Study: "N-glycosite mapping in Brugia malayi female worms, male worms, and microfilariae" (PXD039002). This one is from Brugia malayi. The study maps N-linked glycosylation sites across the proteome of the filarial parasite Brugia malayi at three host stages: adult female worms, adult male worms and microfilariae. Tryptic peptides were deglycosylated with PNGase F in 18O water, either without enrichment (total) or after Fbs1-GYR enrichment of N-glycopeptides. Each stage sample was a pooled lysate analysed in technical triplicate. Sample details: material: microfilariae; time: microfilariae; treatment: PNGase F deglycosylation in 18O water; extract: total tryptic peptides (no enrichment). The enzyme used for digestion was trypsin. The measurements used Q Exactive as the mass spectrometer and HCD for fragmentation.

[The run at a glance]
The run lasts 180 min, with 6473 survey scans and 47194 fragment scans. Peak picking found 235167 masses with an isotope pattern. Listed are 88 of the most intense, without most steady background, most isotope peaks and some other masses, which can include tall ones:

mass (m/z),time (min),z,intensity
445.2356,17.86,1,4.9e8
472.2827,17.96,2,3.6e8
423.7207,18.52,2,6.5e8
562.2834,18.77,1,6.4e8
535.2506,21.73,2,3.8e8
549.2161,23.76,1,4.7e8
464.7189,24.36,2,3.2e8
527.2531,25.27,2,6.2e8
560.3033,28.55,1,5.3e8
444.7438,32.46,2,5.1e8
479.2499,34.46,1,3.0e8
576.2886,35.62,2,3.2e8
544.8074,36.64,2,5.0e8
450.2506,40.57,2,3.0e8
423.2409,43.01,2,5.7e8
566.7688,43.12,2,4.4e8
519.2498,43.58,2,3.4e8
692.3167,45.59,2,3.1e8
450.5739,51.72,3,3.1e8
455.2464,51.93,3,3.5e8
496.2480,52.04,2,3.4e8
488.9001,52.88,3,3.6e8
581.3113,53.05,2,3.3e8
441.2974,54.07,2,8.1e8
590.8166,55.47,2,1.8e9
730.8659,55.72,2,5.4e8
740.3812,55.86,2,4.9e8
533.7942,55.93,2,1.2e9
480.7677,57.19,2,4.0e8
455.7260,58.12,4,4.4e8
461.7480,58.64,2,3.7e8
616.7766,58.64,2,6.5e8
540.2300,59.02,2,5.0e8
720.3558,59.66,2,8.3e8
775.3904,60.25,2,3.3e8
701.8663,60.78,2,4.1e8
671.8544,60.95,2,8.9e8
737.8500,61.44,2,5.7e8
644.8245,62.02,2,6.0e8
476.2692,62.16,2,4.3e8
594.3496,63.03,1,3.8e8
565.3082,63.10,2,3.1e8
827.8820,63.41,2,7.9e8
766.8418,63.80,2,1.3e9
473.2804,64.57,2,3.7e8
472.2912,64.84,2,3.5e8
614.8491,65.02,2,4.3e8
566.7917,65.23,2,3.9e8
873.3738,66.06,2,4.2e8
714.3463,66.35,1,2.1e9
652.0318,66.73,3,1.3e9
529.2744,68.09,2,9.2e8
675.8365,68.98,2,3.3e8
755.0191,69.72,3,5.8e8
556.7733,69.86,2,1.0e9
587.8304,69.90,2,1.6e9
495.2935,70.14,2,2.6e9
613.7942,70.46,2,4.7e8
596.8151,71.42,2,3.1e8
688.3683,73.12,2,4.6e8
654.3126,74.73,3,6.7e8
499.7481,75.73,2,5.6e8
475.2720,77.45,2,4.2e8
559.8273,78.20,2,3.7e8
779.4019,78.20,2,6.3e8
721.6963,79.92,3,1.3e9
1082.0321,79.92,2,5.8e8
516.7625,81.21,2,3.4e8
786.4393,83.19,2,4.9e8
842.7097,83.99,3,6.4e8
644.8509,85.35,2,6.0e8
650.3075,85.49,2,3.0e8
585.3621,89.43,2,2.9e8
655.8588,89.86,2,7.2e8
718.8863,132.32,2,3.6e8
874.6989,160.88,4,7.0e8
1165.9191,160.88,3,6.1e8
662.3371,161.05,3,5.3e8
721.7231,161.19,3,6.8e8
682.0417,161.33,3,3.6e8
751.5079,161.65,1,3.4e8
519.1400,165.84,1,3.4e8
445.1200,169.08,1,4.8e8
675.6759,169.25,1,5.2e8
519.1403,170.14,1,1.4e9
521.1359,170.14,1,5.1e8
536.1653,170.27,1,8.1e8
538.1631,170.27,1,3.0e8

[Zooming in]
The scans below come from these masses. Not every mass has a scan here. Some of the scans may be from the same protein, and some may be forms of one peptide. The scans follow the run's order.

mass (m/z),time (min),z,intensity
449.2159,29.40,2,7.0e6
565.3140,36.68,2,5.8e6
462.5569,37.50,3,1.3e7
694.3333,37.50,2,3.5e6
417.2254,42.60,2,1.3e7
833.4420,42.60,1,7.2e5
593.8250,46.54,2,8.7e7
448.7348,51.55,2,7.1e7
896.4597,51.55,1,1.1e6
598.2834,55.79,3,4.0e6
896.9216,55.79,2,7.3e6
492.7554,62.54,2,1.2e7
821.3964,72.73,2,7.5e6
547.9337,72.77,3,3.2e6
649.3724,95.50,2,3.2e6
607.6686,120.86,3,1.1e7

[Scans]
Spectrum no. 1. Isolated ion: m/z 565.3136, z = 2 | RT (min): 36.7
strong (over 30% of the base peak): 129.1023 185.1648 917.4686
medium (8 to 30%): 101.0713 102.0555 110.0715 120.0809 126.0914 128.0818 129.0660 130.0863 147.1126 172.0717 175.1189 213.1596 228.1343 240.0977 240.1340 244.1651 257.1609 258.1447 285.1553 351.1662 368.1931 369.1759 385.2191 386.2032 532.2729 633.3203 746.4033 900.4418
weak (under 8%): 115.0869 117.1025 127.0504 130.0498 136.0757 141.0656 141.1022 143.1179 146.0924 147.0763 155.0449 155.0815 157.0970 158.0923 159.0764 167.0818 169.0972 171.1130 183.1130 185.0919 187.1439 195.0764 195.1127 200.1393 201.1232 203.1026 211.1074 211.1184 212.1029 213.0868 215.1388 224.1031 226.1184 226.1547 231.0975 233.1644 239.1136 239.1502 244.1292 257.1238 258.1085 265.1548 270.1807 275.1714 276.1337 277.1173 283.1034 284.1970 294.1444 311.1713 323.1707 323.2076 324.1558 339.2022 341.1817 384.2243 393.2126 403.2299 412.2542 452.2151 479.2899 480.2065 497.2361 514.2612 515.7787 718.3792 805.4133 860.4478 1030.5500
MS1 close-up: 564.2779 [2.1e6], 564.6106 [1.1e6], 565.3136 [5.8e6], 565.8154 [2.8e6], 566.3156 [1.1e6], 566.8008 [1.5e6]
Candidates: {"VIGNLTEQQK": 0.99}
Protein: Bm12956 (Bm12956, A0A0K0IWE1)
Annotation: 185.1648 a2, 917.4686 y8, 129.1023 y1-18, 633.3203 y5, 213.1596 b2, 228.1343 int NL, 386.2032 y3-17, 172.0717 int GN, 258.1447 y2-17, 285.1553 int IGN, 130.0863 y1-17, 147.1126 y1, 240.0977 int EQ-18, 385.2191 y3-18, 257.1609 y2-18, 101.0713 imm Q, 900.4418 y8-17, 532.2729 y4, 746.4033 y6, 102.0555 imm E, 257.1238 int QQ, 384.2243 b4, 860.4478 y7, 258.1085 int EQ, 231.0975 int TE, 213.0868 int TE-18, 275.1714 y2, 514.2612 y4-18, 515.7787 y9^2, 215.1388 int LT, 270.1807 b3, 1030.5500 y9, 403.2299 y3, 171.1130 int IG, 143.1179 int IG-28, 203.1026 int TE-28, 200.1393 int NL-28, 187.1439 int LT-28

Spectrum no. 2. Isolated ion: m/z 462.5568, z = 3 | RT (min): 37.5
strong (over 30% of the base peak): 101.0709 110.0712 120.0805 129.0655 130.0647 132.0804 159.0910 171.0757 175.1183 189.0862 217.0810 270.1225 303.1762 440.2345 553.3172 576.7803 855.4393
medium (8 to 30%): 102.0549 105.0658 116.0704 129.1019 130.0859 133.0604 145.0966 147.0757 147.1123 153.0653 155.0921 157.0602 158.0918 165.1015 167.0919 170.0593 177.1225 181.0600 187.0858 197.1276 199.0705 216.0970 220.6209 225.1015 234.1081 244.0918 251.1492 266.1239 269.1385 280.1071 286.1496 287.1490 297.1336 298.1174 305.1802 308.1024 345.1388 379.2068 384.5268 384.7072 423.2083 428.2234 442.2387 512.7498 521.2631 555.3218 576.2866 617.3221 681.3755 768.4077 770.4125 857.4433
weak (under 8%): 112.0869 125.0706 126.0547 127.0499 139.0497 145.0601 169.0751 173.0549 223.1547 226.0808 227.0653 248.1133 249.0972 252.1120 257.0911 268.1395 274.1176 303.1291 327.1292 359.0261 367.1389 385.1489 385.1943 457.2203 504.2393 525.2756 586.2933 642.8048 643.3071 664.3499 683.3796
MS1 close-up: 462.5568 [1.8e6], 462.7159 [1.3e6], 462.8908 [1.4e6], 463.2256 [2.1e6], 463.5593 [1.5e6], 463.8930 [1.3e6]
Candidates: {"TDQWSSQLHQR": 0.99}
Protein: Bm12956 (Bm12956, A0A0K0IWE1)
Annotation: 110.0712 imm H, 159.0910 imm W, 101.0709 imm Q, 440.2345 y3, 175.1183 y1, 217.0810 b2, 189.0862 a2, 553.3172 y4, 303.1762 y2, 855.4393 y7, 576.7803 y9-17^2, 428.2234 y7^2, 521.2631 y8^2, 768.4077 y6, 576.2866 y9-18^2, 286.1496 y2-17, 512.7498 y8-17^2, 384.7072 y6^2, 345.1388 b3, 199.0705 b2-18, 681.3755 y5, 423.2083 y3-17, 158.0918 y1-17, 220.6209 y3^2, 379.2068 int QLH, 303.1291 int SSQ, 664.3499 y5-17, 112.0869 imm R-17, 327.1292 b3-18, 643.3071 y10^2 isotope, 642.8048 y10^2

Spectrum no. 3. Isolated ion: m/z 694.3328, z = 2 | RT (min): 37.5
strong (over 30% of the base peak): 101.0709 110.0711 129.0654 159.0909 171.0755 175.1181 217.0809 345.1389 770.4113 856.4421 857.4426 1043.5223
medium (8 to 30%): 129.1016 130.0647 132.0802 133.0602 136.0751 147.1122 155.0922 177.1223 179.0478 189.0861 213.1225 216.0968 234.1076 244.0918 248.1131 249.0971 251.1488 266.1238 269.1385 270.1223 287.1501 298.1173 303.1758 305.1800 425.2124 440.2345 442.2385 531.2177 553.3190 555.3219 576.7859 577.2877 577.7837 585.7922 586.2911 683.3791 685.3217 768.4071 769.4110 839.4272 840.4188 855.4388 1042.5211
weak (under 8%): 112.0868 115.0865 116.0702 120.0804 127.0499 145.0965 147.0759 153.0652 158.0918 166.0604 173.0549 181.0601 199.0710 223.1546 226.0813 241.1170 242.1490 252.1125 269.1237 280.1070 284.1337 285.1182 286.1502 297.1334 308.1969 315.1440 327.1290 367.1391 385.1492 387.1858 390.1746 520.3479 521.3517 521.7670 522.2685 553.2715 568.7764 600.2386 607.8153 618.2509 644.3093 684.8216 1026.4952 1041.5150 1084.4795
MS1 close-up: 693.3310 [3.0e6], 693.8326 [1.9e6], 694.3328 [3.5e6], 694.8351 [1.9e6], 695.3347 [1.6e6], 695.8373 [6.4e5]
Candidates: {"TDQWSSQLHQR at M+2": 0.99}
Protein: Bm12956 (Bm12956, A0A0K0IWE1)
Annotation: 101.0709 imm Q, 857.4426 y7 2nd isotope, 110.0711 imm H, 159.0909 imm W, 1043.5223 y8 2nd isotope, 345.1389 b3, 217.0809 b2, 856.4421 y7 isotope, 770.4113 y6 2nd isotope, 175.1181 y1, 855.4388 y7, 189.0861 a2, 440.2345 y3, 769.4110 y6 isotope, 1042.5211 y8 isotope, 303.1758 y2, 768.4071 y6, 685.3217 parent-17^2 isotope, 531.2177 b4, 553.3190 y4, 1041.5150 y8, 112.0868 imm R-17, 327.1290 b3-18, 286.1502 y2-17, 600.2386 b5-18, 684.8216 parent-17^2, 199.0710 b2-18, 618.2509 b5, 158.0918 y1-17

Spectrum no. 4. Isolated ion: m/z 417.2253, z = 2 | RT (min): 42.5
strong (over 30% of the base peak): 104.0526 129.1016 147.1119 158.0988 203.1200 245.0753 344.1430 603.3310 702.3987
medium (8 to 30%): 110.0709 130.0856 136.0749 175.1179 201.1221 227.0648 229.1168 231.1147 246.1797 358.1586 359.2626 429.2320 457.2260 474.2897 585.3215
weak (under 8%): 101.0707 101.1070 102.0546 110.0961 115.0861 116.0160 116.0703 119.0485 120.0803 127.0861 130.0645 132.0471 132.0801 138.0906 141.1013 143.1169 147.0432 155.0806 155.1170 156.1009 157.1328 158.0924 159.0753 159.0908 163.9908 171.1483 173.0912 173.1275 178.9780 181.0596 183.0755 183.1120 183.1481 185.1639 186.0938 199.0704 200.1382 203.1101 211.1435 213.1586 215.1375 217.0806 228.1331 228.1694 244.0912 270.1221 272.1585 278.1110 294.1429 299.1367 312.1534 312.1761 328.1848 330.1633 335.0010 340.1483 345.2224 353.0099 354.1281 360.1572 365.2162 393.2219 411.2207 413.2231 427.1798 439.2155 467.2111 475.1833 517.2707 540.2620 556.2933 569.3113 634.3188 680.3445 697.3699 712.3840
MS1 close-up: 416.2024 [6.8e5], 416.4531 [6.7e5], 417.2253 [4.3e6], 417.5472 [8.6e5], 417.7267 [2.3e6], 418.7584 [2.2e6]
Candidates: {"MVEEVVK": 0.98}
Protein: Bm14671, isoform b (Bm14671, A0A0K0J1C5)
Annotation: 203.1200 a2, 104.0526 imm M, 603.3310 y5, 702.3987 y6, 147.1119 y1, 129.1016 y1-18, 246.1797 y2, 130.0856 y1-17, 201.1221 int VE-28, 229.1168 int VE, 358.1586 int VEE, 231.1147 b2, 474.2897 y4, 457.2260 int VEEV, 585.3215 y5-18, 102.0546 imm E, 340.1483 int VEE-18, 228.1694 y2-18, 360.1572 b3, 328.1848 int EVV, 101.1070 imm K

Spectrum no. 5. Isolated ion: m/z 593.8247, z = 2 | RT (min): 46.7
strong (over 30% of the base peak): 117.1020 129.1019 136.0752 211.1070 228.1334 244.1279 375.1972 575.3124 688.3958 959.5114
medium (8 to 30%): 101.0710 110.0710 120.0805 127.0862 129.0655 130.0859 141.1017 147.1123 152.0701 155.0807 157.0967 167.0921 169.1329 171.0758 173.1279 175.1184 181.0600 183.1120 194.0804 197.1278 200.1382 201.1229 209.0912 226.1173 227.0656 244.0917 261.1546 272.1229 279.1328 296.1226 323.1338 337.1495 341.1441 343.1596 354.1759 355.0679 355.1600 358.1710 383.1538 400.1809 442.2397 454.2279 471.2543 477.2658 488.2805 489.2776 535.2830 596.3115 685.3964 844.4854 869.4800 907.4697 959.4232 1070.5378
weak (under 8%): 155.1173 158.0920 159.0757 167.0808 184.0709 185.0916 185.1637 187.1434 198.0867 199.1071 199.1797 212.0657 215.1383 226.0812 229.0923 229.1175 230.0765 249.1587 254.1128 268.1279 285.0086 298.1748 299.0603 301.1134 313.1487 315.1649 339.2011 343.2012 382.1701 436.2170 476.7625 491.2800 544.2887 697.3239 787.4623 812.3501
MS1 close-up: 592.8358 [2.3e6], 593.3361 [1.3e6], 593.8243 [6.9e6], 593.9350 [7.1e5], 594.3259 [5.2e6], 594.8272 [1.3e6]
Candidates: {"VQDGVLSINNK": 0.99}
Protein: Bm12956 (Bm12956, A0A0K0IWE1)
Annotation: 959.5114 y9, 228.1334 b2, 129.1019 y1-18, 688.3958 y6, 575.3124 y5, 211.1070 b2-17, 375.1972 y3, 244.1279 y2-17, 272.1229 int DGV, 844.4854 y8, 147.1123 y1, 261.1546 y2, 130.0859 y1-17, 383.1538 b4-17, 488.2805 y4, 343.1596 b3, 358.1710 y3-17, 400.1809 b4, 535.2830 y10-18^2, 471.2543 y4-17, 200.1382 a2, 101.0710 imm Q, 1070.5378 y10-17, 544.2887 y10^2, 787.4623 y7, 301.1134 int QDG, 315.1649 a3, 382.1701 b4-18

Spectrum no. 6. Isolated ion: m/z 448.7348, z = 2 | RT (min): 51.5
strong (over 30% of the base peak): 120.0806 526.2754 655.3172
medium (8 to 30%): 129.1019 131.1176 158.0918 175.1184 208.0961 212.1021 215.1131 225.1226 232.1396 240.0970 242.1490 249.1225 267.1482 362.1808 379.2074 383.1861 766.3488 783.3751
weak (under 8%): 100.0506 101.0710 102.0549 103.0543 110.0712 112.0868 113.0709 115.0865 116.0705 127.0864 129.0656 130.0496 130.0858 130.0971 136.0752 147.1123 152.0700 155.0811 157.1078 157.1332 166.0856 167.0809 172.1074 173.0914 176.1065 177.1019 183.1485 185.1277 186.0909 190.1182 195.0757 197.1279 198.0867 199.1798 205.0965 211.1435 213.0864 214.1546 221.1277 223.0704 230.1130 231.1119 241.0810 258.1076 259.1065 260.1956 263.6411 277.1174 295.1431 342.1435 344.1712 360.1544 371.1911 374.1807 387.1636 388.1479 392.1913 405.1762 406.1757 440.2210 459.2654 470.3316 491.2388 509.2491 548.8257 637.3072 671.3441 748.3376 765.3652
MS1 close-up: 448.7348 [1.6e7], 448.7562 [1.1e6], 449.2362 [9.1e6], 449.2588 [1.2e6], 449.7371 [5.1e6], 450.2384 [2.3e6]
Candidates: {"IQEFFGR": 0.99}
Protein: Bm12956 (Bm12956, A0A0K0IWE1)
Annotation: 120.0806 imm F, 655.3172 y5, 526.2754 y4, 175.1184 y1, 783.3751 y6, 158.0918 y1-17, 766.3488 y6-17, 242.1490 b2, 379.2074 y3, 232.1396 y2, 249.1225 int EF-28, 383.1861 y6-18^2, 215.1131 y2-17, 225.1226 b2-17, 362.1808 y3-17, 267.1482 int FF-28, 240.0970 int QE-18, 637.3072 y5-18, 112.0868 imm R-17, 101.0710 imm Q, 277.1174 int EF, 258.1076 int QE, 230.1130 int QE-28, 205.0965 int FG, 765.3652 y6-18, 259.1065 int EF-18, 371.1911 b3, 295.1431 int FF, 102.0549 imm E, 177.1019 int FG-28, 392.1913 y6^2, 509.2491 y4-17, 157.1078 y1-18, 387.1636 int QEF-18, 263.6411 y4^2, 214.1546 a2, 405.1762 int QEF, 440.2210 parent-17^2

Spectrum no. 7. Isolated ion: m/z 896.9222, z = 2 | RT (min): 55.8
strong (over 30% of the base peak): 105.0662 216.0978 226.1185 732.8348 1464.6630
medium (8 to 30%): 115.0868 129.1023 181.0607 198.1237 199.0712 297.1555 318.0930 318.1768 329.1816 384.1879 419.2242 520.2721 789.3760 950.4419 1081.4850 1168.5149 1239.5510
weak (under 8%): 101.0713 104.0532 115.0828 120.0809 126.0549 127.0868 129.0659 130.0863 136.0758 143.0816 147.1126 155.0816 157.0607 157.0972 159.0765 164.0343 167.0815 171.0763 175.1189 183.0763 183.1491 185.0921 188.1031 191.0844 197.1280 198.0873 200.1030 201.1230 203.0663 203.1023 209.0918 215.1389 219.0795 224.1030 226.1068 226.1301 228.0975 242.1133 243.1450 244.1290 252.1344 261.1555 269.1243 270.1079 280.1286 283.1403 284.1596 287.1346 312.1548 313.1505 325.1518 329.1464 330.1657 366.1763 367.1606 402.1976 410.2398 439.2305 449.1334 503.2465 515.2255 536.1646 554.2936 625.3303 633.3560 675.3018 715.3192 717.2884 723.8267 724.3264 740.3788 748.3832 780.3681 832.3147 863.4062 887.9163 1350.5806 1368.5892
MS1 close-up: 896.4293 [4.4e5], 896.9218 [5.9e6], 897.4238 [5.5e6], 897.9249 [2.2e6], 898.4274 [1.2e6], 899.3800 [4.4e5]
Candidates: {"SQLPQASMSDDITTGNK": 0.99}
Protein: Bm12956 (Bm12956, A0A0K0IWE1)
Annotation: 216.0978 b2, 732.8348 y14^2, 226.1185 int PQ, 1464.6630 y14, 789.3760 y15^2, 129.1023 y1-18, 297.1555 int PQA, 1239.5510 y12, 329.1816 b3, 520.2721 y5, 1168.5149 y11, 950.4419 y9, 318.1768 y3, 199.0712 b2-17, 419.2242 y4, 198.1237 int PQ-28, 318.0930 int SDD, 1081.4850 y10, 384.1879 int PQAS, 147.1126 y1, 101.0713 imm Q, 724.3264 y14-17^2, 633.3560 y6, 625.3303 b6, 104.0532 imm M, 261.1555 y2, 748.3832 y7, 130.0863 y1-17, 200.1030 int QA, 219.0795 int SM, 185.0921 int TT-18, 188.1031 a2, 198.0873 b2-18, 723.8267 y14-18^2, 675.3018 y13-18^2, 449.1334 int MSDD, 1350.5806 y13-17, 863.4062 y8, 244.1290 y2-17, 243.1450 y2-18, 269.1243 int QAS-18, 312.1548 b3-17, 159.0765 int AS, 191.0844 int SM-28, 287.1346 int QAS, 402.1976 y4-17, 203.1023 int TT, 410.2398 int LPQA, 887.9163 parent-18^2, 197.1280 int IT-18, 203.0663 int SD, 780.3681 y15-18^2, 215.1389 int IT, 554.2936 b5, 330.1657 int DIT, 503.2465 y5-17, 515.2255 int PQASM

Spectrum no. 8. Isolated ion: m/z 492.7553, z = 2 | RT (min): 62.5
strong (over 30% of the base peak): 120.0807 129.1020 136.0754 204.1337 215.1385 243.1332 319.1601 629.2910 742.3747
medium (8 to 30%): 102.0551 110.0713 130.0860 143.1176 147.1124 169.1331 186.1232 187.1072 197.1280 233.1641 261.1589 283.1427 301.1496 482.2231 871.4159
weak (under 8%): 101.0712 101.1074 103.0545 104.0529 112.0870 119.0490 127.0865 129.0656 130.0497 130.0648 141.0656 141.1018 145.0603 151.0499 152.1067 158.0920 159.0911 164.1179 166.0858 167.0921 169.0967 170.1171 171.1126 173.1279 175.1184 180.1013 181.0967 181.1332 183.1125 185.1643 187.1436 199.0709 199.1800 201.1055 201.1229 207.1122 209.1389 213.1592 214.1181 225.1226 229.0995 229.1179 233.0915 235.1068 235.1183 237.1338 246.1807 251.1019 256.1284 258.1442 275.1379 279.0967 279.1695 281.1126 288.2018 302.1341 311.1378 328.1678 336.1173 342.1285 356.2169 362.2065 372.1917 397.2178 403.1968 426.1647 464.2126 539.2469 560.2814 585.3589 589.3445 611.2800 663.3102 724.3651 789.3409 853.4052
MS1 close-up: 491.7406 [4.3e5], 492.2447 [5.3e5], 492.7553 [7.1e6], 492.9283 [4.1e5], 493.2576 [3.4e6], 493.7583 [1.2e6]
Candidates: {"LEIFYDGK": 0.99}
Protein: NADH-ubiquinone oxidoreductase 75 kDa subunit, mitochondrial (Bma-nuo-5, A0A0K0JNQ8)
Annotation: 215.1385 a2, 120.0807 imm F, 204.1337 y2, 243.1332 b2, 742.3747 y6, 136.0754 imm Y, 129.1020 y1-18, 319.1601 y3, 629.2910 y5, 482.2231 y4, 102.0551 imm E, 233.1641 int IF-28, 283.1427 int FY-28, 147.1124 y1, 130.0860 y1-17, 186.1232 y2-18, 871.4159 y7, 301.1496 y3-18, 261.1589 int IF, 187.1072 y2-17, 426.1647 int FYD, 279.0967 int YD, 464.2126 y4-18, 853.4052 y7-18, 356.2169 b3, 302.1341 y3-17, 311.1378 int FY, 251.1019 int YD-28, 336.1173 int YDG, 539.2469 int IFYD, 611.2800 y5-18, 101.1074 imm K, 724.3651 y6-18, 225.1226 b2-18

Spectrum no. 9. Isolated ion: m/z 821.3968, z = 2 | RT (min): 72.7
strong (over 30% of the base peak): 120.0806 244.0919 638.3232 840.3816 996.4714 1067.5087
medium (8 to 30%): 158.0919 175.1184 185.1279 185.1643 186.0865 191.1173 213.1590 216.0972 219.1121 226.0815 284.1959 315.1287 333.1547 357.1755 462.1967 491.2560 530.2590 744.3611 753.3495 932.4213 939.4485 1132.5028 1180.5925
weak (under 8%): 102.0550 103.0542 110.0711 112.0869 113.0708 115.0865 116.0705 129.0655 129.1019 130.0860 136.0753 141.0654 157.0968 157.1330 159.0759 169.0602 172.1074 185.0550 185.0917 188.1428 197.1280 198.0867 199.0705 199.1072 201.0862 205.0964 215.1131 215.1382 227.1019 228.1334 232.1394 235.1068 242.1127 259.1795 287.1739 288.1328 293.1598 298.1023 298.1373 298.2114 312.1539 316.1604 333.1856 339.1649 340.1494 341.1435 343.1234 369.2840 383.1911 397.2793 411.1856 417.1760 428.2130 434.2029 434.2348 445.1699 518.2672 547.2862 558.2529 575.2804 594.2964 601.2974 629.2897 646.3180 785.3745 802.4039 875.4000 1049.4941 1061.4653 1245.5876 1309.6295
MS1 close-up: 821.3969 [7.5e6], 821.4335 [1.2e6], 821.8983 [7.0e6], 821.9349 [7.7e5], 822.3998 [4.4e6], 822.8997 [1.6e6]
Candidates: {"FANEIAGVSDFGTTGR": 0.99}
Protein: NADH-ubiquinone oxidoreductase 75 kDa subunit, mitochondrial (Bma-nuo-5, A0A0K0JNQ8)
Annotation: 120.0806 imm F, 1067.5087 y11, 996.4714 y10, 840.3816 y8, 638.3232 y6, 244.0919 int NE, 191.1173 a2, 219.1121 b2, 462.1967 b4, 226.0815 int NE-18, 333.1547 b3, 1180.5925 y12, 357.1755 int NEI, 175.1184 y1, 158.0919 y1-17, 315.1287 int ANE, 216.0972 int NE-28, 186.0865 int AN, 185.1279 int IA, 939.4485 y9, 491.2560 y5, 753.3495 y7, 575.2804 b5, 547.2862 a5, 129.1019 int GV-28, 157.1330 int IA-28, 339.1649 int NEI-18, 434.2029 a4, 333.1856 y3, 445.1699 b4-17, 102.0550 imm E, 232.1394 y2, 141.0654 int GT-18, 112.0869 imm R-17, 785.3745 b8-17, 646.3180 b6, 157.0968 int GV, 215.1131 y2-17, 629.2897 b6-17, 159.0759 int GT, 129.0655 int AG, 558.2529 b5-17, 316.1604 y3-17, 802.4039 b8, 428.2130 int ANEI, 1049.4941 y11-18, 205.0964 int FG, 228.1334 int AGV, 434.2348 y4

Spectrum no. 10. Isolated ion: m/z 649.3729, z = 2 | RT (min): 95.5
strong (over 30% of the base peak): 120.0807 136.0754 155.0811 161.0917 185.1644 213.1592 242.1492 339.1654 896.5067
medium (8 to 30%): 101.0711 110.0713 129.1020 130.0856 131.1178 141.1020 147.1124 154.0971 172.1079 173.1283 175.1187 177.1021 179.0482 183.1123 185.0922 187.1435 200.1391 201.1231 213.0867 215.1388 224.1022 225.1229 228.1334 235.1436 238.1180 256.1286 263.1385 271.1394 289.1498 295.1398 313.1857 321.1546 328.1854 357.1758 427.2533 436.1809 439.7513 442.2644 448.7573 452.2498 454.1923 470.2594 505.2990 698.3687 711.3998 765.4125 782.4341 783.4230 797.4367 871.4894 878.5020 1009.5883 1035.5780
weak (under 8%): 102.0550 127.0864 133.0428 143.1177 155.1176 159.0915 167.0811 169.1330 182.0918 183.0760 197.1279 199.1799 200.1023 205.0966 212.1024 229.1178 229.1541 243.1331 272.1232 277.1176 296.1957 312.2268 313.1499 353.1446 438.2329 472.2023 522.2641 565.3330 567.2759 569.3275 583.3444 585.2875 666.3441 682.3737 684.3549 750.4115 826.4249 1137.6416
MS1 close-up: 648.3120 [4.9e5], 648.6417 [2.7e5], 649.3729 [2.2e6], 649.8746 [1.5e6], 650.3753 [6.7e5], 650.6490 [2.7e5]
Candidates: {"VLVDPGTTILQAA": 0.99}
Protein: NADH-ubiquinone oxidoreductase 75 kDa subunit, mitochondrial (Bma-nuo-5, A0A0K0JNQ8)
Annotation: 185.1644 a2, 213.1592 b2, 161.0917 y2, 896.5067 b9, 101.0711 imm Q, 238.1180 int PGT-18, 256.1286 int PGT, 427.2533 b4, 783.4230 b8, 357.1758 int PGTT, 271.1394 y3-18, 765.4125 b8-18, 1009.5883 b10, 871.4894 y9, 878.5020 b9-18, 289.1498 y3, 470.2594 int PGTTI, 328.1854 int LVD, 313.1857 int LQA, 682.3737 b7, 272.1232 y3-17, 1137.6416 b11, 312.2268 b3, 583.3444 int PGTTIL

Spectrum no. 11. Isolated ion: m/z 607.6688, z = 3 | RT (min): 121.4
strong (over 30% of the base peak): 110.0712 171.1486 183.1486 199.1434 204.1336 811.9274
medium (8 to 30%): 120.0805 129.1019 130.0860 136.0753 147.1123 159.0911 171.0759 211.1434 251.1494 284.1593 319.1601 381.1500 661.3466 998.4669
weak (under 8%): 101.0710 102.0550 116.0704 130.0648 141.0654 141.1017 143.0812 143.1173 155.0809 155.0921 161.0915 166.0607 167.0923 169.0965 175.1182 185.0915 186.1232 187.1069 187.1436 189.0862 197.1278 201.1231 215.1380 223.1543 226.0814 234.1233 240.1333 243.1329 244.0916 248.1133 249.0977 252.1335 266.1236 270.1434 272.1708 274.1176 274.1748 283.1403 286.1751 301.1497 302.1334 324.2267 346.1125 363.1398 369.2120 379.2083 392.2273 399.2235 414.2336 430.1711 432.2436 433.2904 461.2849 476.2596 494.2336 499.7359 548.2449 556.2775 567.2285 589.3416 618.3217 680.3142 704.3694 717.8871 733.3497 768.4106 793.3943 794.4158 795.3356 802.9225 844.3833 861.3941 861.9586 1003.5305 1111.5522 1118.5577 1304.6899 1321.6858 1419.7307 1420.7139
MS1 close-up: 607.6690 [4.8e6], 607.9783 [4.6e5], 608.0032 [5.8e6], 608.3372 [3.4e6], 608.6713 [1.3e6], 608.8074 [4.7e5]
Candidates: unknown

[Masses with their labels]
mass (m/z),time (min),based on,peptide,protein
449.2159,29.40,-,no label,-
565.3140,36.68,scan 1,VIGNLTEQQK,Bm12956 (A0A0K0IWE1)
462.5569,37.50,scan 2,TDQWSSQLHQR,Bm12956 (A0A0K0IWE1)
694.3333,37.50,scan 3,TDQWSSQLHQR at M+2,Bm12956 (A0A0K0IWE1)
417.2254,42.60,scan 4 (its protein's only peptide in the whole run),MVEEVVK,"Bm14671, isoform b (A0A0K0J1C5) (rests on one peptide)"
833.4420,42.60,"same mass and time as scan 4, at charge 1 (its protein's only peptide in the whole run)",MVEEVVK,"Bm14671, isoform b (A0A0K0J1C5) (rests on one peptide)"
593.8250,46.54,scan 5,VQDGVLSINNK,Bm12956 (A0A0K0IWE1)
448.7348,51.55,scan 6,IQEFFGR,Bm12956 (A0A0K0IWE1)
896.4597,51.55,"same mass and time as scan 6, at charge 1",IQEFFGR,Bm12956 (A0A0K0IWE1)
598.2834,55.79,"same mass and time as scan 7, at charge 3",SQLPQASMSDDITTGNK,Bm12956 (A0A0K0IWE1)
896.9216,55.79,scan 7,SQLPQASMSDDITTGNK,Bm12956 (A0A0K0IWE1)
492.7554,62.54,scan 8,LEIFYDGK,Bma-nuo-5
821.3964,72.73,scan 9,FANEIAGVSDFGTTGR,Bma-nuo-5
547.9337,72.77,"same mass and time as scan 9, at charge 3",FANEIAGVSDFGTTGR,Bma-nuo-5
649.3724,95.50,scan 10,VLVDPGTTILQAA,Bma-nuo-5
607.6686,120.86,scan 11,no label,-

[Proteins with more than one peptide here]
- Scans 1, 2, 3, 5, 6 and 7: 5 peptides of Bm12956 (Bm12956, A0A0K0IWE1). These scans cover residues 43-63, 73-90 and 107-123 of its 147 residues.
- Scans 8, 9 and 10: 3 peptides of NADH-ubiquinone oxidoreductase 75 kDa subunit, mitochondrial (Bma-nuo-5, A0A0K0JNQ8). These scans cover residues 55-67, 167-174 and 202-217 of its 745 residues.